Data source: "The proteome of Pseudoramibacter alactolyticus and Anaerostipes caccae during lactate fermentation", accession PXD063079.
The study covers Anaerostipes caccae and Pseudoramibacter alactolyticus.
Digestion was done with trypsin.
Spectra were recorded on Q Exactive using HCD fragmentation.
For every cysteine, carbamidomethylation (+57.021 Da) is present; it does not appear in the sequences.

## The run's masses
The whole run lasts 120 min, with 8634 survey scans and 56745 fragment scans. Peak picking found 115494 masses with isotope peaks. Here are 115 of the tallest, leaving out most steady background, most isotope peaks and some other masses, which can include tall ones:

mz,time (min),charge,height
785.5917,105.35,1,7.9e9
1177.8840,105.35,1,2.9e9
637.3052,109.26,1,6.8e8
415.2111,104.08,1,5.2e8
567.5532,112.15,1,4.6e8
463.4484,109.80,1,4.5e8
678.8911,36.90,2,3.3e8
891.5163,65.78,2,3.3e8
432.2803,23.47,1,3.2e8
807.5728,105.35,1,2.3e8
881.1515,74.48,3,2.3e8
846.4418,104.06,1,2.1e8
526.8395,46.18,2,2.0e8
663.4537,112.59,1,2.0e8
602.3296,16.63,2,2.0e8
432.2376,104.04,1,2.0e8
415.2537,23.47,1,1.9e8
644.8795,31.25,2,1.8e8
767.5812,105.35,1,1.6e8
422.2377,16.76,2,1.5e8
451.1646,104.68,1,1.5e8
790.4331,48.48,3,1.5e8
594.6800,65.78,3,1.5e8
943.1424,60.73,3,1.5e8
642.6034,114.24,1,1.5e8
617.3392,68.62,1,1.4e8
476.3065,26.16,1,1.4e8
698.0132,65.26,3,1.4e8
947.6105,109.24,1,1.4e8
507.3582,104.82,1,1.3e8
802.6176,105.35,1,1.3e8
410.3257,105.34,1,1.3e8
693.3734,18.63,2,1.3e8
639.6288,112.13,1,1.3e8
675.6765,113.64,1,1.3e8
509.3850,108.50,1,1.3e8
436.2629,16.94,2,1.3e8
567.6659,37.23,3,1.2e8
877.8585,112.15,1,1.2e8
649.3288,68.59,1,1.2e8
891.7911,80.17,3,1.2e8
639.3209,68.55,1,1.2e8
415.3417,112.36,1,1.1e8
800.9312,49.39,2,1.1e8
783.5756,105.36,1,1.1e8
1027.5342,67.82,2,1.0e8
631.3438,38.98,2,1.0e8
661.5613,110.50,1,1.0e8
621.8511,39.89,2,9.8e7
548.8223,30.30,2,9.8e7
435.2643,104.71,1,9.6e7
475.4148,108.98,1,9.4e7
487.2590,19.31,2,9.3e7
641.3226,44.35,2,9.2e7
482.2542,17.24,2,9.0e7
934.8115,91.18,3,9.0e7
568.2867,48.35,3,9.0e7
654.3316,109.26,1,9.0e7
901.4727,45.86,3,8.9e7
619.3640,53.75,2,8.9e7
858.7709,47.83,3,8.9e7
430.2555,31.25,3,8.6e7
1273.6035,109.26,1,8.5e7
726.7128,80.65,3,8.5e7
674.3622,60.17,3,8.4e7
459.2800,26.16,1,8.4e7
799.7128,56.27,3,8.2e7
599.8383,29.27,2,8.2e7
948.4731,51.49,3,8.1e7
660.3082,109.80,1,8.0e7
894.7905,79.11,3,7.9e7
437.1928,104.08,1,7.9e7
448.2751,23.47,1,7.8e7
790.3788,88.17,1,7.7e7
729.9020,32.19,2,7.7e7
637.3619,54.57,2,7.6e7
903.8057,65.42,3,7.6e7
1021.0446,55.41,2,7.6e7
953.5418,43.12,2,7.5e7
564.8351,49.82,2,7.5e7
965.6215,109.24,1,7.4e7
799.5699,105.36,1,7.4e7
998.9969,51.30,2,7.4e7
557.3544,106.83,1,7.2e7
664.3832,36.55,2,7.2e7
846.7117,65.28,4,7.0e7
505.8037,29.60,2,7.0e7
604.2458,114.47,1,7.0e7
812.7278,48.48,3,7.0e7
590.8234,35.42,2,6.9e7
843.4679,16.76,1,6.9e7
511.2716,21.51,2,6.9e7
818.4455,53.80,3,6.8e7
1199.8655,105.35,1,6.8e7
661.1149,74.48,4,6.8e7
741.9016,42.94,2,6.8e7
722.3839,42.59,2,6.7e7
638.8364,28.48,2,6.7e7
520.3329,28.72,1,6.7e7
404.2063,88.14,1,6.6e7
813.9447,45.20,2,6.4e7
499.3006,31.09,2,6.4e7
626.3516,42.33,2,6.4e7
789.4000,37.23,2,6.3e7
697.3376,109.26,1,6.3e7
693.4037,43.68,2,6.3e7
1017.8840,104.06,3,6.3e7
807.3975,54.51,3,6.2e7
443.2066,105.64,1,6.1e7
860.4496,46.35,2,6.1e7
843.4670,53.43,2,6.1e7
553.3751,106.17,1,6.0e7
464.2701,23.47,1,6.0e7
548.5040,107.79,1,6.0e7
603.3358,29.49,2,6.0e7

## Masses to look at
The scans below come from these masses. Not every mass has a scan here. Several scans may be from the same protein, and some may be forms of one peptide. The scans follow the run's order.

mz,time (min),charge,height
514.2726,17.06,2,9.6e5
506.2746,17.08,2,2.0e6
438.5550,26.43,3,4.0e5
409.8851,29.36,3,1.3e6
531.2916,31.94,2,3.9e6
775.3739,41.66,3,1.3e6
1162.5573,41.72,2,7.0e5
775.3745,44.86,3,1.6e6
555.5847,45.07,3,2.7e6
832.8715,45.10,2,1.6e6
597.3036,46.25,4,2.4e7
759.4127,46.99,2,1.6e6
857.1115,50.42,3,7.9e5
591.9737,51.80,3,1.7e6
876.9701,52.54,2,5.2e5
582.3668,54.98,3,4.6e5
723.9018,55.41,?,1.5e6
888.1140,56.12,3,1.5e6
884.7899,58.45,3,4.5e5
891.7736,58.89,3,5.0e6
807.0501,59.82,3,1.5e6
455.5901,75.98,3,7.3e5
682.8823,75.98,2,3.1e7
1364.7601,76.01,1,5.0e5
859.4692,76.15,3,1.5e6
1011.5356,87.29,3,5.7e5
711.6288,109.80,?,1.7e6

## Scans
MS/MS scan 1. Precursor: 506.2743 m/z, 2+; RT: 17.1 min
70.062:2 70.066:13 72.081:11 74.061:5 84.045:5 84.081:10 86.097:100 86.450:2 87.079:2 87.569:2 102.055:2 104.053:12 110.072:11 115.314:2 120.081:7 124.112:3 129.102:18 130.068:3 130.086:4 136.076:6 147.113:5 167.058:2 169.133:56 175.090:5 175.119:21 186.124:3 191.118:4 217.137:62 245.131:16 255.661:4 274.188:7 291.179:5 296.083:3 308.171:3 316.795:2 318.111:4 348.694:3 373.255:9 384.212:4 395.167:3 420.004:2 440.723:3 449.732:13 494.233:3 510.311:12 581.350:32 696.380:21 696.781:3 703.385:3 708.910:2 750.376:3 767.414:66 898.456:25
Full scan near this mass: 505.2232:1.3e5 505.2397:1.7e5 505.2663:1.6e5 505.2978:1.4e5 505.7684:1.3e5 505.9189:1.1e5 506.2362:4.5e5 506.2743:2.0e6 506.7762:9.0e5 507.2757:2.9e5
Peak labels: [(175.119, "y1 +R"), (274.188, "y2 +V"), (373.255, "y3 +V"), (510.311, "y4 +H"), (255.661, "y4^2"), (581.350, "y5 +A"), (291.179, "y5^2"), (696.380, "y6 +D"), (348.694, "y6^2"), (767.414, "y7 +A"), (384.212, "y7^2"), (898.456, "y8 +M"), (449.732, "y8^2"), (245.131, "b2 +IM"), (440.723, "y8-H2O^2"), (217.137, "a2"), (308.171, "internal AHV"), (318.111, "internal MAD"), (395.167, "internal ADAH"), (72.081, "imm. V"), (86.097, "imm. L/I"), (104.053, "imm. M"), (110.072, "imm. H")]
First choice: IMADAHVVR
Confidence: secure
Protein: fructose-bisphosphate aldolase (HMP0721_2278, E6MJU3)

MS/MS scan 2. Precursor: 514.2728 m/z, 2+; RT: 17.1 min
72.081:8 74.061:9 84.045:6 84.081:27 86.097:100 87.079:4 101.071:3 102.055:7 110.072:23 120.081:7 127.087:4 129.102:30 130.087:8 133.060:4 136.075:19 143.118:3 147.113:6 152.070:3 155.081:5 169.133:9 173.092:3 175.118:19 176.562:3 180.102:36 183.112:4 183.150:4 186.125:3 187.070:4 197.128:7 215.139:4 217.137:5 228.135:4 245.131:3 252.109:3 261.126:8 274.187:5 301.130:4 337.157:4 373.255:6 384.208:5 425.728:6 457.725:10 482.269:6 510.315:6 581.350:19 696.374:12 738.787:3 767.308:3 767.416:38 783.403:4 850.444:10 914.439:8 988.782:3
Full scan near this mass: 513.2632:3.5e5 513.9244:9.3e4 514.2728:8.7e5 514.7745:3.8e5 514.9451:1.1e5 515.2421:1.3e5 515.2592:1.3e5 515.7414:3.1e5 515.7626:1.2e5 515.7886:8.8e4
Relative to scan 1, this peptide measures about 16.00 Da heavier. Shared peaks include that scan's y1, y2, y3, y4, y5, y6, y7 and y7^2. Shifted by that mass, divided by the ion's charge: that scan's b2 to 261.126, y8 to 914.439, y8^2 to 457.725.
Peak labels: [(175.118, "y1 +R"), (274.187, "y2 +V"), (373.255, "y3 +V"), (510.315, "y4 +H"), (581.350, "y5 +A"), (696.374, "y6 +D"), (767.416, "y7 +A"), (384.208, "y7^2"), (914.439, "y8 +M(ox)"), (457.725, "y8^2"), (261.126, "b2 +IM(ox)"), (425.728, "y8-CH4SO^2"), (197.128, "b2-CH4SO"), (482.269, "p-CH4SO^2"), (187.070, "internal AD"), (72.081, "imm. V"), (86.097, "imm. L/I"), (110.072, "imm. H")]
First choice: IM(ox)ADAHVVR
Confidence: secure
Protein: fructose-bisphosphate aldolase (HMP0721_2278, E6MJU3)

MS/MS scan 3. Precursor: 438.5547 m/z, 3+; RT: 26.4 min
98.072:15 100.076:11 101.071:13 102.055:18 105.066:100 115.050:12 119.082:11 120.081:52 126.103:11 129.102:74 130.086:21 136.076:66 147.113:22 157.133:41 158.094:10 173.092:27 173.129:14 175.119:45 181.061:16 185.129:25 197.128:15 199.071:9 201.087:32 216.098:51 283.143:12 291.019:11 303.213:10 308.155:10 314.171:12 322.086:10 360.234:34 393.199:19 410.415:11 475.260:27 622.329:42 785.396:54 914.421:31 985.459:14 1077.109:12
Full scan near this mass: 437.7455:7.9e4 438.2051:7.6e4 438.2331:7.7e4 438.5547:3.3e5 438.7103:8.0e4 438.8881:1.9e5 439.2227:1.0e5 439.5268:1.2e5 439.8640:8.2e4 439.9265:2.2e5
Peak labels: [(175.119, "y1 +R"), (303.213, "y2 +K"), (360.234, "y3 +G"), (475.260, "y4 +D"), (622.329, "y5 +F"), (785.396, "y6 +Y"), (393.199, "y6^2"), (216.098, "b2 +SQ"), (158.094, "y1-NH3"), (199.071, "b2-NH3"), (157.133, "internal LA-CO"), (173.092, "internal AE-CO"), (185.129, "internal LA"), (201.087, "internal AE"), (314.171, "internal LAE"), (101.071, "imm. Q"), (102.055, "imm. E"), (120.081, "imm. F"), (136.076, "imm. Y")]
First choice: SQLAEYFDGKR
Confidence: secure
Protein: Methylated-DNA--protein-cysteine methyltransferase (HMP0721_1878, E6MIP3)

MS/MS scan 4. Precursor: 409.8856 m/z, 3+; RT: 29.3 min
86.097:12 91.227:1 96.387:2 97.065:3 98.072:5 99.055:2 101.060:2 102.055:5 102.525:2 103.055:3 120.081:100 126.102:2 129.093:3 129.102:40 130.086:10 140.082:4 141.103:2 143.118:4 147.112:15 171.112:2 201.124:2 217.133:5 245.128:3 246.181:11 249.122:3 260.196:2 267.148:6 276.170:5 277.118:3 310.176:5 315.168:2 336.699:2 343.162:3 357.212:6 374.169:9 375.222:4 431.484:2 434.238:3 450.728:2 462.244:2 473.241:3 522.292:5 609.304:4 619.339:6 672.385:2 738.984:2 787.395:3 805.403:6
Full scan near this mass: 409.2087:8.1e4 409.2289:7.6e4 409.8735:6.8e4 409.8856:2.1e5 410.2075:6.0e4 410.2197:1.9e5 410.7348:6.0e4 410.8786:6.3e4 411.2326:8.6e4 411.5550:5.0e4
Peak labels: [(147.112, "y1 +K"), (246.181, "y2 +V"), (375.222, "y3 +E"), (522.292, "y4 +F"), (619.339, "y5 +P"), (310.176, "y5^2"), (805.403, "y7 +GE"), (609.304, "b5"), (129.102, "y1-H2O"), (130.086, "y1-NH3"), (357.212, "y3-H2O"), (787.395, "y7-H2O"), (462.244, "b4-H2O"), (267.148, "a2"), (217.133, "internal PF-CO"), (245.128, "internal PF"), (249.122, "internal FE-CO"), (276.170, "internal FK"), (277.118, "internal FE"), (315.168, "internal KGE"), (374.169, "internal EPF"), (473.241, "internal PFEV"), (102.055, "imm. E"), (120.081, "imm. F")]
First choice: FFKGEPFEVK
Confidence: secure
Protein: Elongation factor P (efp, E6MEV3)

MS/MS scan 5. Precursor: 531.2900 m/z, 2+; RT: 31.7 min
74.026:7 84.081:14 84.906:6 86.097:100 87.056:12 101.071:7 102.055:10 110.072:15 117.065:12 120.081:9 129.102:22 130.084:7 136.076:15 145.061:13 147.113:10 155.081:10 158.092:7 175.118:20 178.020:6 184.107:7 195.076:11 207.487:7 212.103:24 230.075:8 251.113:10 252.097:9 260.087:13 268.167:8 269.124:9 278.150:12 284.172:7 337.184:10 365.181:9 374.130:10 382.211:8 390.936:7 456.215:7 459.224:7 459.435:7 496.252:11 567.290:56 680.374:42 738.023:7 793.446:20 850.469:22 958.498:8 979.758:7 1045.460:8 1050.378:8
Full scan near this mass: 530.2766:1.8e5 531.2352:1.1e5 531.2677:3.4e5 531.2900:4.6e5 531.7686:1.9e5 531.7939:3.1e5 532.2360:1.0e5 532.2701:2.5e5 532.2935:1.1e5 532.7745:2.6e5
Peak labels: [(175.118, "y1 +R"), (496.252, "y4 +SFS"), (567.290, "y5 +A"), (680.374, "y6 +I"), (793.446, "y7 +L"), (850.469, "y8 +G"), (212.103, "b2 +NP"), (269.124, "b3 +G"), (382.211, "b4 +L"), (158.092, "y1-NH3"), (195.076, "b2-NH3"), (251.113, "b3-H2O"), (252.097, "b3-NH3"), (365.181, "b4-NH3"), (87.056, "a1"), (184.107, "a2"), (155.081, "internal PG"), (268.167, "internal PGL"), (86.097, "imm. L/I"), (120.081, "imm. F")]
First choice: NPGLIASFSR
Confidence: secure
Protein: fructose-bisphosphate aldolase (HMP0721_2278, E6MJU3)

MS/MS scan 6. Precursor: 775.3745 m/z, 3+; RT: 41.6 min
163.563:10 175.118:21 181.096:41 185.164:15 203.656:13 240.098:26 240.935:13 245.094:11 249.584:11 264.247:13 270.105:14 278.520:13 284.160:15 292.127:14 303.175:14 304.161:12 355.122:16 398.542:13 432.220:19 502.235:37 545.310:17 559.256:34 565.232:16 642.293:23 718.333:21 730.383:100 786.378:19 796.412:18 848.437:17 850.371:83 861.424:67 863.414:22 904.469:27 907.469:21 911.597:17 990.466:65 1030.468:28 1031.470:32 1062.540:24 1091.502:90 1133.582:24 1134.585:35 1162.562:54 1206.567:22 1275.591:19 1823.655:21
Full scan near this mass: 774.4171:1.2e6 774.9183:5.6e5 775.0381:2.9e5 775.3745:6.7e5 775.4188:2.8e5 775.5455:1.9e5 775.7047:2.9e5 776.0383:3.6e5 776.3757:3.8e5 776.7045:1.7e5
Peak labels: [(175.118, "y1 +R"), (304.161, "y2 +E"), (432.220, "y3 +Q"), (545.310, "y4 +L"), (1162.562, "y10"), (245.094, "b2 +M(ox)P"), (502.235, "b5 +SAV"), (559.256, "b6 +G"), (850.371, "b8 +YQ"), (786.378, "y7-H2O"), (181.096, "b2-CH4SO"), (1030.468, "b10-H2O"), (1031.470, "b10-NH3")]
First choice: M(ox)PSAVGYQPTLQTEMGALQER picked at isotope +1
Confidence: favoured
Alternative assignments: MP(ox)SAVGYQPTLQTEMGALQER picked at isotope +1 - outside chance
Protein: ATP synthase subunit beta (atpD, B0MFM5, Anaerostipes caccae)

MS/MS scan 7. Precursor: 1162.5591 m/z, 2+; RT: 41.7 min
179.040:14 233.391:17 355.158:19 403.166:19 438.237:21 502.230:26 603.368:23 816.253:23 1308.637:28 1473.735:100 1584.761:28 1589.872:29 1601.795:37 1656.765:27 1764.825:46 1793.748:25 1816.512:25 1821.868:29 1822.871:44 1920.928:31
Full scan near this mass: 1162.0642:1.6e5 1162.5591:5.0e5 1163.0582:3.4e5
Peak labels: [(1473.735, "y13"), (1601.795, "y14 +Q"), (1764.825, "y15 +Y"), (1821.868, "y16 +G"), (1920.928, "y17 +V"), (403.166, "b4"), (502.230, "b5 +V"), (1584.761, "y14-NH3"), (1822.871, "y16 isotope")]
First choice: M(ox)PSAVGYQPTLQTEMGALQER picked at isotope +1
Confidence: probable
Alternative assignments: MP(ox)SAVGYQPTLQTEMGALQER picked at isotope +1 - outside chance
Protein: ATP synthase subunit beta (atpD, B0MFM5, Anaerostipes caccae)

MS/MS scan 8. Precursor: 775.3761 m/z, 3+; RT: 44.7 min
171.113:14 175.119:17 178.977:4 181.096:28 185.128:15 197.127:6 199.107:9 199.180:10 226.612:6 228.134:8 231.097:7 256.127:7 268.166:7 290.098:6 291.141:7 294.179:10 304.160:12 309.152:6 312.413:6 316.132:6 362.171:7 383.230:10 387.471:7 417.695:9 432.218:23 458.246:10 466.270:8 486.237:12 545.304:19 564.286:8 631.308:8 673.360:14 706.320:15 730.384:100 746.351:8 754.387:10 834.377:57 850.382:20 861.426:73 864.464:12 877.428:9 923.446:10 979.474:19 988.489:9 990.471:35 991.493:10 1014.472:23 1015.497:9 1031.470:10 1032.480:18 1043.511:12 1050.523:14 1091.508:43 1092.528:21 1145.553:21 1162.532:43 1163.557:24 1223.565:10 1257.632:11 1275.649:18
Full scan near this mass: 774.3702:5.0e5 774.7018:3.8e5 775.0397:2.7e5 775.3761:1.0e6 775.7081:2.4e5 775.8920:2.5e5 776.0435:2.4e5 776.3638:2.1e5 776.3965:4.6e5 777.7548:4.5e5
Peak labels: [(175.119, "y1 +R"), (304.160, "y2 +E"), (432.218, "y3 +Q"), (545.304, "y4 +L"), (673.360, "y6 +GA"), (316.132, "b3 +MPS"), (486.237, "b5 +AV"), (706.320, "b7 +GY"), (834.377, "b8 +Q"), (1032.480, "b10 +PT"), (1145.553, "b11 +L"), (1014.472, "b10-H2O"), (228.134, "internal AVG"), (256.127, "internal PSA")]
First choice: MPSAVGYQPTLQTEM(ox)GALQER picked at isotope +1
Confidence: probable
Protein: ATP synthase subunit beta (atpD, B0MFM5, Anaerostipes caccae)

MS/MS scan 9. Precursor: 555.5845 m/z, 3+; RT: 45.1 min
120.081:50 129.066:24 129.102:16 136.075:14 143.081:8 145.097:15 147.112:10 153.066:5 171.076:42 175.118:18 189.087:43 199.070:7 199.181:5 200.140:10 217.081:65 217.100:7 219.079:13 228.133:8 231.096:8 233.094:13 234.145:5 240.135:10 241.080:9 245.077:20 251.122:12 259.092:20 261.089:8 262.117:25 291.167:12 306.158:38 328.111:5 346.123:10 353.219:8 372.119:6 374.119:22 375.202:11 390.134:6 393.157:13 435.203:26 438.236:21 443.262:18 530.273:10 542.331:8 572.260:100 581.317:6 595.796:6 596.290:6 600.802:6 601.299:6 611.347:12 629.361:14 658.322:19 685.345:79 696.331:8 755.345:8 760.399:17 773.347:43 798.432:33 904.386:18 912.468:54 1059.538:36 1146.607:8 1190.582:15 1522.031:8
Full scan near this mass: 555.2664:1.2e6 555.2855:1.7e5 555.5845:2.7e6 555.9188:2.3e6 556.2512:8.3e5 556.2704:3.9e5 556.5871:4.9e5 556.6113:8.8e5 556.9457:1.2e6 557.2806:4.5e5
Peak labels: [(175.118, "y1 +R"), (306.158, "y2 +M"), (435.203, "y3 +E"), (572.260, "y4 +H"), (685.345, "y5 +I"), (798.432, "y6 +L"), (912.468, "y7 +N"), (1059.538, "y8 +F"), (530.273, "y8^2"), (1190.582, "y9 +M"), (595.796, "y9^2"), (217.081, "b2 +TD"), (346.123, "b3 +E"), (773.347, "y12-H2O^2"), (199.070, "b2-H2O"), (328.111, "b3-H2O"), (189.087, "a2"), (200.140, "internal NL-CO"), (228.133, "internal NL"), (231.096, "internal EE-CO"), (233.094, "internal EM-CO"), (241.080, "internal EE-H2O"), (245.077, "internal DE"), (259.092, "internal EE"), (261.089, "internal EM"), (262.117, "internal FN"), (372.119, "internal EEM-H2O"), (374.119, "internal DEE"), (375.202, "internal FNL"), (390.134, "internal EEM"), (393.157, "internal MFN"), (120.081, "imm. F")]
First choice: TDEEMFNLIHEMR
Confidence: secure
Protein: fructose-bisphosphate aldolase (HMP0721_2278, E6MJU3)

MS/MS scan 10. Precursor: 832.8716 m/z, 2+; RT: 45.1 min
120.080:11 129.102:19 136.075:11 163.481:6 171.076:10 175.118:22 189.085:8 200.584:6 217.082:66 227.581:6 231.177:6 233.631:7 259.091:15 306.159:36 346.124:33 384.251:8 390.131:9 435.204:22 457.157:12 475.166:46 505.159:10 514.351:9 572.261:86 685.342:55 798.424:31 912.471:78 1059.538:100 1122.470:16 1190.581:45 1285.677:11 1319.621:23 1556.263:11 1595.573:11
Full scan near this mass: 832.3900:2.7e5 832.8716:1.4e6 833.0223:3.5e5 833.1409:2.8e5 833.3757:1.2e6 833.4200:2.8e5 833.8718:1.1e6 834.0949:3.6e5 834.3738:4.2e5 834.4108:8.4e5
Same neutral mass as scan 9, in a different charge state and at about the same time. The peaks in common include that scan's y2, y3, y4, y5, y6, y7, y8 and y9.
Peak labels: [(175.118, "y1 +R"), (306.159, "y2 +M"), (435.204, "y3 +E"), (572.261, "y4 +H"), (685.342, "y5 +I"), (798.424, "y6 +L"), (912.471, "y7 +N"), (1059.538, "y8 +F"), (1190.581, "y9 +M"), (1319.621, "y10 +E"), (217.082, "b2 +TD"), (346.124, "b3 +E"), (475.166, "b4 +E"), (457.157, "b4-H2O"), (189.085, "a2"), (259.091, "internal EE"), (390.131, "internal EEM"), (505.159, "internal DEEM"), (120.080, "imm. F")]
First choice: TDEEMFNLIHEMR
Confidence: secure
Protein: fructose-bisphosphate aldolase (HMP0721_2278, E6MJU3)

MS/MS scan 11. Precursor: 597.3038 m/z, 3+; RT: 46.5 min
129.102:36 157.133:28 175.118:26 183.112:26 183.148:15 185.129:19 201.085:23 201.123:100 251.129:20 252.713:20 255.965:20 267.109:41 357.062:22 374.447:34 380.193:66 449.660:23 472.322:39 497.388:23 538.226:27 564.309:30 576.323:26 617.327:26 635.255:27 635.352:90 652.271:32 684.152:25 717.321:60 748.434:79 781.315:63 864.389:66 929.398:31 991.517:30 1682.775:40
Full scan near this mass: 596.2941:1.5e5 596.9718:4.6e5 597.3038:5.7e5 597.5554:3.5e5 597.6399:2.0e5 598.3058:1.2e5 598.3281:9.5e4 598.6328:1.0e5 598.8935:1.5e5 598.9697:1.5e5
Peak labels: [(175.118, "y1 +R"), (538.226, "y4 +TM(ox)D"), (652.271, "y5 +N"), (781.315, "y6 +E"), (267.109, "b2 +EH"), (380.193, "b3 +I"), (564.309, "b5 +IA"), (635.352, "b6 +A"), (748.434, "b7 +I"), (864.389, "y7-CH4SO"), (617.327, "b11-H2O^2"), (157.133, "internal IA-CO"), (185.129, "internal IA")]
First choice: EHIIAAILFENTM(ox)DR picked at isotope +1
Confidence: secure
Protein: fructose-bisphosphate aldolase (HMP0721_2278, E6MJU3)

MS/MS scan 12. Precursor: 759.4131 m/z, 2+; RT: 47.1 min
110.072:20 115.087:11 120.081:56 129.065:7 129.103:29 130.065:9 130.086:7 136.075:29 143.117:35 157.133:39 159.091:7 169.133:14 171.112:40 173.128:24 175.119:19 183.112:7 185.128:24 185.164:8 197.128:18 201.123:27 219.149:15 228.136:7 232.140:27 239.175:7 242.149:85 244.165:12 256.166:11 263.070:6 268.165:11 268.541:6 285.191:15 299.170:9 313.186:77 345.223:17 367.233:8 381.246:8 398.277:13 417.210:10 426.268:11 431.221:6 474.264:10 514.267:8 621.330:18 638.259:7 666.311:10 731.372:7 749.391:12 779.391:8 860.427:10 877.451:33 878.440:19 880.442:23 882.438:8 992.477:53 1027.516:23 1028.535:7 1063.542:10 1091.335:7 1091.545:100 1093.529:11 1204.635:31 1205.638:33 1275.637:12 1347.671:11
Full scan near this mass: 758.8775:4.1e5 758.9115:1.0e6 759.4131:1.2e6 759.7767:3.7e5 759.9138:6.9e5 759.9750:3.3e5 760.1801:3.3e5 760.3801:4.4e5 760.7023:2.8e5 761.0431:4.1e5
Peak labels: [(175.119, "y1 +R"), (232.140, "y2 +G"), (345.223, "y3 +I"), (474.264, "y4 +E"), (621.330, "y5 +F"), (749.391, "y6 +Q"), (877.451, "y7 +Q"), (992.477, "y8 +D"), (1091.545, "y9 +V"), (1204.635, "y10 +I"), (171.112, "b2 +GI"), (242.149, "b3 +A"), (313.186, "b4 +A"), (426.268, "b5 +I"), (860.427, "y7-NH3"), (143.117, "a2"), (285.191, "a4"), (398.277, "a5"), (157.133, "internal IA-CO"), (185.128, "internal IA"), (256.166, "internal IAA"), (120.081, "imm. F"), (1205.638, "y10 isotope")]
First choice: GIAAIVDQQFEIGR picked at isotope +1
Confidence: secure
Protein: fructose-bisphosphate aldolase (HMP0721_2278, E6MJU3)

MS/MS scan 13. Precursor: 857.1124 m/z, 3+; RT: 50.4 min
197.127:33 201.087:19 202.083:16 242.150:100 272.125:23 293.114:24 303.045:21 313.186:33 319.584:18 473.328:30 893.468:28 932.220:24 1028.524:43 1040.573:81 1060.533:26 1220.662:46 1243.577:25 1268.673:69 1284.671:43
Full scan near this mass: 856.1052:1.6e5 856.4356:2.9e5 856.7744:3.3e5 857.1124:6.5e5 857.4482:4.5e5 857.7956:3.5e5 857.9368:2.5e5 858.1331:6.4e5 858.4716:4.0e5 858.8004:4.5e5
Peak labels: [(1040.573, "y9"), (1268.673, "y11 +PM"), (1028.524, "y18^2"), (242.150, "b3 +GLA"), (313.186, "b4 +A"), (201.087, "internal AE"), (272.125, "internal AAE")]
First choice: GLAAEADGVQLM(ox)KPMPQLDDLLAR picked at isotope +1
Confidence: uncertain
Alternative assignments: GLAAEADGVQLMKPM(ox)PQLDDLLAR picked at isotope +1 - outside chance
Protein: fructose-bisphosphate aldolase (HMP0721_2278, E6MJU3), if the peptide is right

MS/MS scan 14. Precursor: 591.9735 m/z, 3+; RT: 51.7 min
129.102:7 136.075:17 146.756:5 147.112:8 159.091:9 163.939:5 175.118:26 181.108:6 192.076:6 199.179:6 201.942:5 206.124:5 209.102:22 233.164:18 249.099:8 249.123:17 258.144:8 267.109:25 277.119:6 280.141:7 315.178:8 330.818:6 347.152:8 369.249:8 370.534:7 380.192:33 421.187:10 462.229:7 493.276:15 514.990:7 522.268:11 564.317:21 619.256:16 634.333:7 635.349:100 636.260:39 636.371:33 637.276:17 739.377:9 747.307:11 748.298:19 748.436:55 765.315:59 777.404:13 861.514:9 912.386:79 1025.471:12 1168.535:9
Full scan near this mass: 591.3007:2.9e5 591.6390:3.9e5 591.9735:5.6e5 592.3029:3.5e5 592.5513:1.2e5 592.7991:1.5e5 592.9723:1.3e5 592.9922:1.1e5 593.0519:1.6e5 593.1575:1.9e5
Peak labels: [(175.118, "y1 +R"), (421.187, "y3 +MD"), (765.315, "y6 +ENT"), (912.386, "y7 +F"), (1025.471, "y8 +L"), (267.109, "b2 +EH"), (380.192, "b3 +I"), (493.276, "b4 +I"), (564.317, "b5 +A"), (635.349, "b6 +A"), (748.436, "b7 +I"), (861.514, "b8 +L"), (619.256, "y5-NH3"), (747.307, "y6-H2O"), (748.298, "y6-NH3"), (249.099, "b2-H2O"), (249.123, "internal FE-CO"), (277.119, "internal FE"), (369.249, "internal IIAA")]
First choice: EHIIAAILFENTMDR picked at isotope +1
Confidence: secure
Protein: fructose-bisphosphate aldolase (HMP0721_2278, E6MJU3)

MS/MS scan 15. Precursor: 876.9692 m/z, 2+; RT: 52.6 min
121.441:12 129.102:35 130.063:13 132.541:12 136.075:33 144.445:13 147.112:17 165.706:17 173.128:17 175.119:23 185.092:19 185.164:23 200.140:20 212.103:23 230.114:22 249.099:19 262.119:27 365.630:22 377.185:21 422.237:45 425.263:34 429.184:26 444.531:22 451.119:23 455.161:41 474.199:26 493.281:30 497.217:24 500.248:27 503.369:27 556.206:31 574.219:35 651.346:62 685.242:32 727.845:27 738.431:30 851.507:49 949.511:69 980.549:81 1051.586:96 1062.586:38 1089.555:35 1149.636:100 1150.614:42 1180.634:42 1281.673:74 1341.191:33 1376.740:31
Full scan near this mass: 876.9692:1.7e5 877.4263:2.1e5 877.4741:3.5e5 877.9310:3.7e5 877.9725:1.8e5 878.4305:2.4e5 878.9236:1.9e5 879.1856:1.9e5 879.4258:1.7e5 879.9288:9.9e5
Peak labels: [(147.112, "y1 +K"), (422.237, "y3 +FQ"), (493.281, "y4 +A"), (651.346, "y6 +GT"), (949.511, "y9 +NAL"), (1062.586, "y10 +I"), (1149.636, "y11 +S"), (1376.740, "y13 +NL"), (230.114, "b2 +QT"), (377.185, "b3 +F"), (129.102, "y1-H2O"), (212.103, "b2-H2O"), (474.199, "b4-NH3")]
First choice: QTFNLSINALGTAFQK
Confidence: secure
Protein: Methylated-DNA--protein-cysteine methyltransferase (HMP0721_1878, E6MIP3)

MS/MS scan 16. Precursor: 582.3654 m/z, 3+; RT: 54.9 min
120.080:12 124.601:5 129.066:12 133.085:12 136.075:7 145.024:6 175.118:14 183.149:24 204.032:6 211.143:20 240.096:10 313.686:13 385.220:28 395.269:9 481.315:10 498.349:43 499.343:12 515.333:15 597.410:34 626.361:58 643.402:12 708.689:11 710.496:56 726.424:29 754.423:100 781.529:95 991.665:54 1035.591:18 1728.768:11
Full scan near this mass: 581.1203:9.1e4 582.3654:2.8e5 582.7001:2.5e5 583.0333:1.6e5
Peak labels: [(175.118, "y1 +R"), (498.349, "y4 +PIL"), (597.410, "y5 +V"), (710.496, "y6 +I"), (781.529, "y7 +A"), (991.665, "y9 +PL"), (385.220, "b3 +RID"), (626.361, "b5 +LQ"), (313.686, "b5^2"), (754.423, "b6 +Q"), (1035.591, "b9 +PLA"), (481.315, "y4-NH3"), (726.424, "a6"), (183.149, "internal PL-CO"), (211.143, "internal PL"), (395.269, "internal PLAI")]
First choice: RIDLQQPLAIVPILR
Confidence: secure
Protein: Uracil phosphoribosyltransferase (upp, E6MGQ7)

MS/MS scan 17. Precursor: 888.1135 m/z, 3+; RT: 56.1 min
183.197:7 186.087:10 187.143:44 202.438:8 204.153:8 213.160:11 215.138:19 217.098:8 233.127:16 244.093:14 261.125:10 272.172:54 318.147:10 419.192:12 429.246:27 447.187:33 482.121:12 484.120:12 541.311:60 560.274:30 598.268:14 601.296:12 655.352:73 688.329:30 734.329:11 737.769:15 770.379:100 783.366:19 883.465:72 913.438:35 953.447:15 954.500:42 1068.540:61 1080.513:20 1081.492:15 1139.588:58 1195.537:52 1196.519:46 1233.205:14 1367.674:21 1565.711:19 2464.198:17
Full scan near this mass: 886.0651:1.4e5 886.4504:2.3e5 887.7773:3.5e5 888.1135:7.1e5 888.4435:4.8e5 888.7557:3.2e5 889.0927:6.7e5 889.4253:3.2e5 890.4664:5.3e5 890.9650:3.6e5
Peak labels: [(272.172, "y2 +PR"), (541.311, "y5 +PTA"), (655.352, "y6 +N"), (770.379, "y7 +D"), (883.465, "y8 +I"), (954.500, "y9 +A"), (1068.540, "y10 +N"), (1139.588, "y11 +A"), (1367.674, "y13 +DI"), (215.138, "b2 +TI"), (187.143, "a2"), (186.087, "internal AN"), (233.127, "internal PY-CO"), (244.093, "internal QD"), (261.125, "internal PY"), (318.147, "internal PYG"), (447.187, "internal PYGE"), (560.274, "internal PYGEI"), (688.329, "internal PYGEIQ")]
First choice: TIPYGEIQTYQDIANAIDNPTAPR picked at isotope +1
Confidence: probable
Protein: Methylated-DNA--protein-cysteine methyltransferase (HMP0721_1878, E6MIP3)

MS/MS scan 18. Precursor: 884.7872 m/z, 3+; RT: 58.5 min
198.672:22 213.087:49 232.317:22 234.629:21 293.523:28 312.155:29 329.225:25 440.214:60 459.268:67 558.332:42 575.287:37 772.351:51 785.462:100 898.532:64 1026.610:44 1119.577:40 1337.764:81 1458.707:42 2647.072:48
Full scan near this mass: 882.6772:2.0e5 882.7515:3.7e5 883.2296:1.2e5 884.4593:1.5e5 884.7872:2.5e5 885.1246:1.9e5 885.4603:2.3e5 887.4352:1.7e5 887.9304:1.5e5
Peak labels: [(459.268, "y4"), (558.332, "y5 +V"), (785.462, "y7 +LN"), (898.532, "y8 +I"), (1026.610, "y9 +Q"), (1337.764, "y12 +PDV"), (213.087, "internal PD"), (312.155, "internal PDV"), (440.214, "internal PDVQ")]
First choice: AGIGM(ox)VSGFTDVYPDVQILNVGVQR picked at isotope +1
Confidence: probable
Protein: Uracil phosphoribosyltransferase (upp, E6MGQ7)

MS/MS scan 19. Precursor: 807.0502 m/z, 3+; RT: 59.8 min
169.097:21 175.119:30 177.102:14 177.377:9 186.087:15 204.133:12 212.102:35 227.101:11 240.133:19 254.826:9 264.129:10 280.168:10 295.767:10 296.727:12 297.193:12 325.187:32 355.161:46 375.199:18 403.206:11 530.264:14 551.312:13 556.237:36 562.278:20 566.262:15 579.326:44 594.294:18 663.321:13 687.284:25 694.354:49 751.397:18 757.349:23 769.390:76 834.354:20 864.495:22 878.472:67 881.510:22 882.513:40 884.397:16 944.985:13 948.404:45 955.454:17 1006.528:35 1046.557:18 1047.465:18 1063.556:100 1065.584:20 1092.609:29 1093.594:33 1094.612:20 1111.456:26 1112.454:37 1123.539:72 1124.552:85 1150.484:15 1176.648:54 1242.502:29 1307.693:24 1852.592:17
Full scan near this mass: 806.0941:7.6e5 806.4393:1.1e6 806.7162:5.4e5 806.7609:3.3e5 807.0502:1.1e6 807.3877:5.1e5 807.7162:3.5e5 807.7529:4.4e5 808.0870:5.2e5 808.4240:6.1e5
Peak labels: [(175.119, "y1 +R"), (579.326, "y4 +QIY"), (694.354, "y5 +D"), (878.472, "y7 +AI"), (1006.528, "y8 +Q"), (1063.556, "y9 +G"), (1176.648, "y10 +L"), (1307.693, "y11 +M"), (687.284, "b6"), (834.354, "b7 +F"), (948.404, "b8 +N"), (1111.456, "b9 +Y"), (556.237, "b9^2"), (1242.502, "b10 +M"), (884.397, "b8-CH4SO"), (1047.465, "b9-CH4SO"), (1112.454, "b9 isotope")]
First choice: RM(ox)NGPDFNYMLGQAIDQIYR picked at isotope +1
Confidence: probable
Alternative assignments: RMNGP(ox)DFNYMLGQAIDQIYR picked at isotope +1 - outside chance
Protein: fructose-bisphosphate aldolase (HMP0721_2278, E6MJU3)

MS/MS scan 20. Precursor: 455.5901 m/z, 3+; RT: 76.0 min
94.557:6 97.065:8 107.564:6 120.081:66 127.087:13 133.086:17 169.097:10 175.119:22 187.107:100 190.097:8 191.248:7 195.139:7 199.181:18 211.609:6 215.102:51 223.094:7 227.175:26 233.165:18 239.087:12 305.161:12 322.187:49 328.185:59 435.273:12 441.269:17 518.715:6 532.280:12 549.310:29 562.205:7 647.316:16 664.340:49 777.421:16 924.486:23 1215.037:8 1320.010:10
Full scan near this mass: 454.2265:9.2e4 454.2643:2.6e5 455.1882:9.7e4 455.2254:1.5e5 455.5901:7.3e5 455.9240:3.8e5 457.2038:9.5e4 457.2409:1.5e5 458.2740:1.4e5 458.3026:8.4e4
Peak labels: [(175.119, "y1 +R"), (322.187, "y2 +F"), (435.273, "y3 +I"), (549.310, "y4 +N"), (664.340, "y5 +D"), (777.421, "y6 +I"), (924.486, "y7 +F"), (215.102, "b2 +DV"), (328.185, "b3 +L"), (441.269, "b4 +L"), (305.161, "y2-NH3"), (532.280, "y4-NH3"), (647.316, "y5-NH3"), (187.107, "a2"), (199.181, "internal LL-CO"), (227.175, "internal LL"), (120.081, "imm. F")]
First choice: DVLLFIDNIFR
Confidence: secure
Protein: ATP synthase subunit beta (atpD, B0MFM5, Anaerostipes caccae)

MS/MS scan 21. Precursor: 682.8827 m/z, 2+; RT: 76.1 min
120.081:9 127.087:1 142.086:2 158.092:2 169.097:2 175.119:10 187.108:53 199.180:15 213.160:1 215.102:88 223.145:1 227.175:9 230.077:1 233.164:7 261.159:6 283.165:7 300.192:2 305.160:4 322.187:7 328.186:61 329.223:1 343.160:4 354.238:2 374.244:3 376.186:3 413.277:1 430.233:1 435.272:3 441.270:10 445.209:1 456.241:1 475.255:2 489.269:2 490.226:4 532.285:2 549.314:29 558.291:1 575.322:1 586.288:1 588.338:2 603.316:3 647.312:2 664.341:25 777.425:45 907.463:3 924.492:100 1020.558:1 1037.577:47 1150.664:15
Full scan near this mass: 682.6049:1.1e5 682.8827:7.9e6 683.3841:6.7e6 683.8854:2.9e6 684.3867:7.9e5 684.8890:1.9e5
The same neutral mass as scan 20, in a different charge state and at about the same time. Shared peaks include that scan's b4, y1, y2, y3, y4, y5, y6 and y7.
Peak labels: [(175.119, "y1 +R"), (322.187, "y2 +F"), (435.272, "y3 +I"), (549.314, "y4 +N"), (664.341, "y5 +D"), (777.425, "y6 +I"), (924.492, "y7 +F"), (1037.577, "y8 +L"), (1150.664, "y9 +L"), (215.102, "b2 +DV"), (328.186, "b3 +L"), (441.270, "b4 +L"), (588.338, "b5 +F"), (158.092, "y1-NH3"), (305.160, "y2-NH3"), (532.285, "y4-NH3"), (647.312, "y5-NH3"), (907.463, "y7-NH3"), (1020.558, "y8-NH3"), (187.108, "a2"), (300.192, "a3"), (413.277, "a4"), (199.180, "internal LL-CO"), (213.160, "internal VL"), (227.175, "internal LL"), (230.077, "internal DN"), (233.164, "internal LF-CO"), (261.159, "internal LF"), (343.160, "internal IDN"), (374.244, "internal LLF"), (376.186, "internal FID"), (456.241, "internal IDNI"), (489.269, "internal LFID"), (490.226, "internal FIDN"), (120.081, "imm. F")]
First choice: DVLLFIDNIFR
Confidence: secure
Protein: ATP synthase subunit beta (atpD, B0MFM5, Anaerostipes caccae)

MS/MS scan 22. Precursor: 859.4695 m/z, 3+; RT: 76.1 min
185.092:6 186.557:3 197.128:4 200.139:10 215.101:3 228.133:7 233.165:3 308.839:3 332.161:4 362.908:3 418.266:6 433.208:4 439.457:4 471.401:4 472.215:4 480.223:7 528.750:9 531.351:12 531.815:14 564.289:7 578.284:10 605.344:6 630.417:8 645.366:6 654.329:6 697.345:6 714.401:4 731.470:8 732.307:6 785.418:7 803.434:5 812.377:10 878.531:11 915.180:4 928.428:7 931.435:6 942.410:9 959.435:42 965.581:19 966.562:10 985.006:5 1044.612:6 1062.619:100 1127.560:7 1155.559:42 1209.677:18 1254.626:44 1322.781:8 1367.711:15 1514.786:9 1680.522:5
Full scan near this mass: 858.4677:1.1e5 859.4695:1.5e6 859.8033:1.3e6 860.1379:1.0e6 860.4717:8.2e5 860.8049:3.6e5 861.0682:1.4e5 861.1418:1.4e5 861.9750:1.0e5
Peak labels: [(418.266, "y4"), (531.351, "y5 +L"), (630.417, "y6 +V"), (731.470, "y7 +T"), (878.531, "y8 +F"), (965.581, "y9 +S"), (1062.619, "y10 +P"), (531.815, "y10^2"), (1209.677, "y11 +F"), (605.344, "y11^2"), (1322.781, "y12 +I"), (228.133, "b2 +NL"), (697.345, "b6"), (812.377, "b7 +D"), (959.435, "b8 +F"), (480.223, "b8^2"), (528.750, "b9^2 +P"), (1155.559, "b10 +V"), (578.284, "b10^2"), (1254.626, "b11 +V"), (1367.711, "b12 +I"), (1514.786, "b13 +F"), (1044.612, "y10-H2O"), (942.410, "b8-NH3"), (200.139, "a2"), (1127.560, "a10"), (185.092, "internal PS"), (197.128, "internal PV"), (332.161, "internal FPS"), (433.208, "internal PSFT"), (645.366, "internal PSFTVL")]
First choice: NLANFHDFPVVIFPSFTVLSAIK
Confidence: secure
Protein: Triosephosphate isomerase (tpiA, E6MG41)

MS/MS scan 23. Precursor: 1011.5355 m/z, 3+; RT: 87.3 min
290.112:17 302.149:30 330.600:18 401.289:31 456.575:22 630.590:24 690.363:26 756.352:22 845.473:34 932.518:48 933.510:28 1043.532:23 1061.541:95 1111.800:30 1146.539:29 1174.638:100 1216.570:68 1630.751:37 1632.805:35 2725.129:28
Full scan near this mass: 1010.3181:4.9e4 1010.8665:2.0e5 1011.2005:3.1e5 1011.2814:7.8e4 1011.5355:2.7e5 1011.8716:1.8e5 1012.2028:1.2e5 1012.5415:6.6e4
Peak labels: [(401.289, "y3 +LLR"), (845.473, "y7"), (932.518, "y8 +S"), (1061.541, "y9 +E"), (1174.638, "y10 +L"), (690.363, "b6"), (1216.570, "b10"), (1043.532, "y9-H2O"), (302.149, "internal PFG")]
First choice: ADRYIAYYEAPFGLLLLESTEDVLLR picked at isotope +2
Confidence: probable
Protein: Methylated-DNA--protein-cysteine methyltransferase (HMP0721_1878, E6MIP3)

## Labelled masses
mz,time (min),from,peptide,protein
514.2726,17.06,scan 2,IM(ox)ADAHVVR,fructose-bisphosphate aldolase (E6MJU3)
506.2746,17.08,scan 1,IMADAHVVR,fructose-bisphosphate aldolase (E6MJU3)
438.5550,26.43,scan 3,SQLAEYFDGKR,Methylated-DNA--protein-cysteine methyltransferase (E6MIP3)
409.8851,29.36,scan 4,FFKGEPFEVK,efp
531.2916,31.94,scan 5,NPGLIASFSR,fructose-bisphosphate aldolase (E6MJU3)
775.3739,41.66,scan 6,M(ox)PSAVGYQPTLQTEMGALQER picked at isotope +1 (site uncertain),atpD
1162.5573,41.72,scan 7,M(ox)PSAVGYQPTLQTEMGALQER picked at isotope +1 (site uncertain),atpD
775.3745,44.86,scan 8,MPSAVGYQPTLQTEM(ox)GALQER picked at isotope +1,atpD
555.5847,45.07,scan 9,TDEEMFNLIHEMR,fructose-bisphosphate aldolase (E6MJU3)
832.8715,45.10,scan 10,TDEEMFNLIHEMR,fructose-bisphosphate aldolase (E6MJU3)
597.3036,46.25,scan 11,EHIIAAILFENTM(ox)DR picked at isotope +1,fructose-bisphosphate aldolase (E6MJU3)
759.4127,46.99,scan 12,GIAAIVDQQFEIGR picked at isotope +1,fructose-bisphosphate aldolase (E6MJU3)
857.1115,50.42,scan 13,GLAAEADGVQLM(ox)KPMPQLDDLLAR picked at isotope +1 (only a guess),"fructose-bisphosphate aldolase (E6MJU3), if the peptide is right"
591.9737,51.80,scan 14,EHIIAAILFENTMDR picked at isotope +1,fructose-bisphosphate aldolase (E6MJU3)
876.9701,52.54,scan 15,QTFNLSINALGTAFQK,Methylated-DNA--protein-cysteine methyltransferase (E6MIP3)
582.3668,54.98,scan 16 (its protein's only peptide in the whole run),RIDLQQPLAIVPILR,upp (rests on one peptide)
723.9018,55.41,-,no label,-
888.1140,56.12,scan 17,TIPYGEIQTYQDIANAIDNPTAPR picked at isotope +1,Methylated-DNA--protein-cysteine methyltransferase (E6MIP3)
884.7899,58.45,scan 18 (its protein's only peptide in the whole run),AGIGM(ox)VSGFTDVYPDVQILNVGVQR picked at isotope +1,upp (rests on one peptide)
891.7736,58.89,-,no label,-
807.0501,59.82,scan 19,RM(ox)NGPDFNYMLGQAIDQIYR picked at isotope +1 (site uncertain),fructose-bisphosphate aldolase (E6MJU3)
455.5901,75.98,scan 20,DVLLFIDNIFR,atpD
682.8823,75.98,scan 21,DVLLFIDNIFR,atpD
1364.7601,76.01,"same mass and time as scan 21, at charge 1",DVLLFIDNIFR,atpD
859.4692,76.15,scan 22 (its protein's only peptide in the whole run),NLANFHDFPVVIFPSFTVLSAIK,tpiA (rests on one peptide)
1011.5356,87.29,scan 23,ADRYIAYYEAPFGLLLLESTEDVLLR picked at isotope +2,Methylated-DNA--protein-cysteine methyltransferase (E6MIP3)
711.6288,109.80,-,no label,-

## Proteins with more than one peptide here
- Scans 1, 2, 5, 9, 10, 11, 12, 14 and 19: 6 peptides of fructose-bisphosphate aldolase (HMP0721_2278, E6MJU3). These scans cover residues 42-54, 66-80, 151-164, 226-234, 254-263 and 272-291 of its 294 residues. Scan 13 may belong here too.
- Scans 3, 15, 17 and 23: 4 peptides of Methylated-DNA--protein-cysteine methyltransferase (HMP0721_1878, E6MIP3). These scans cover residues 2-27, 50-76 and 84-107 of its 158 residues.
- Scans 6, 7, 8, 20 and 21: 2 peptides of ATP synthase subunit beta (atpD, B0MFM5, Anaerostipes caccae). These scans cover residues 242-252 and 267-287 of its 465 residues.
- Scans 16 and 18: 2 peptides of Uracil phosphoribosyltransferase (upp, E6MGQ7). These scans cover residues 83-122 of its 228 residues.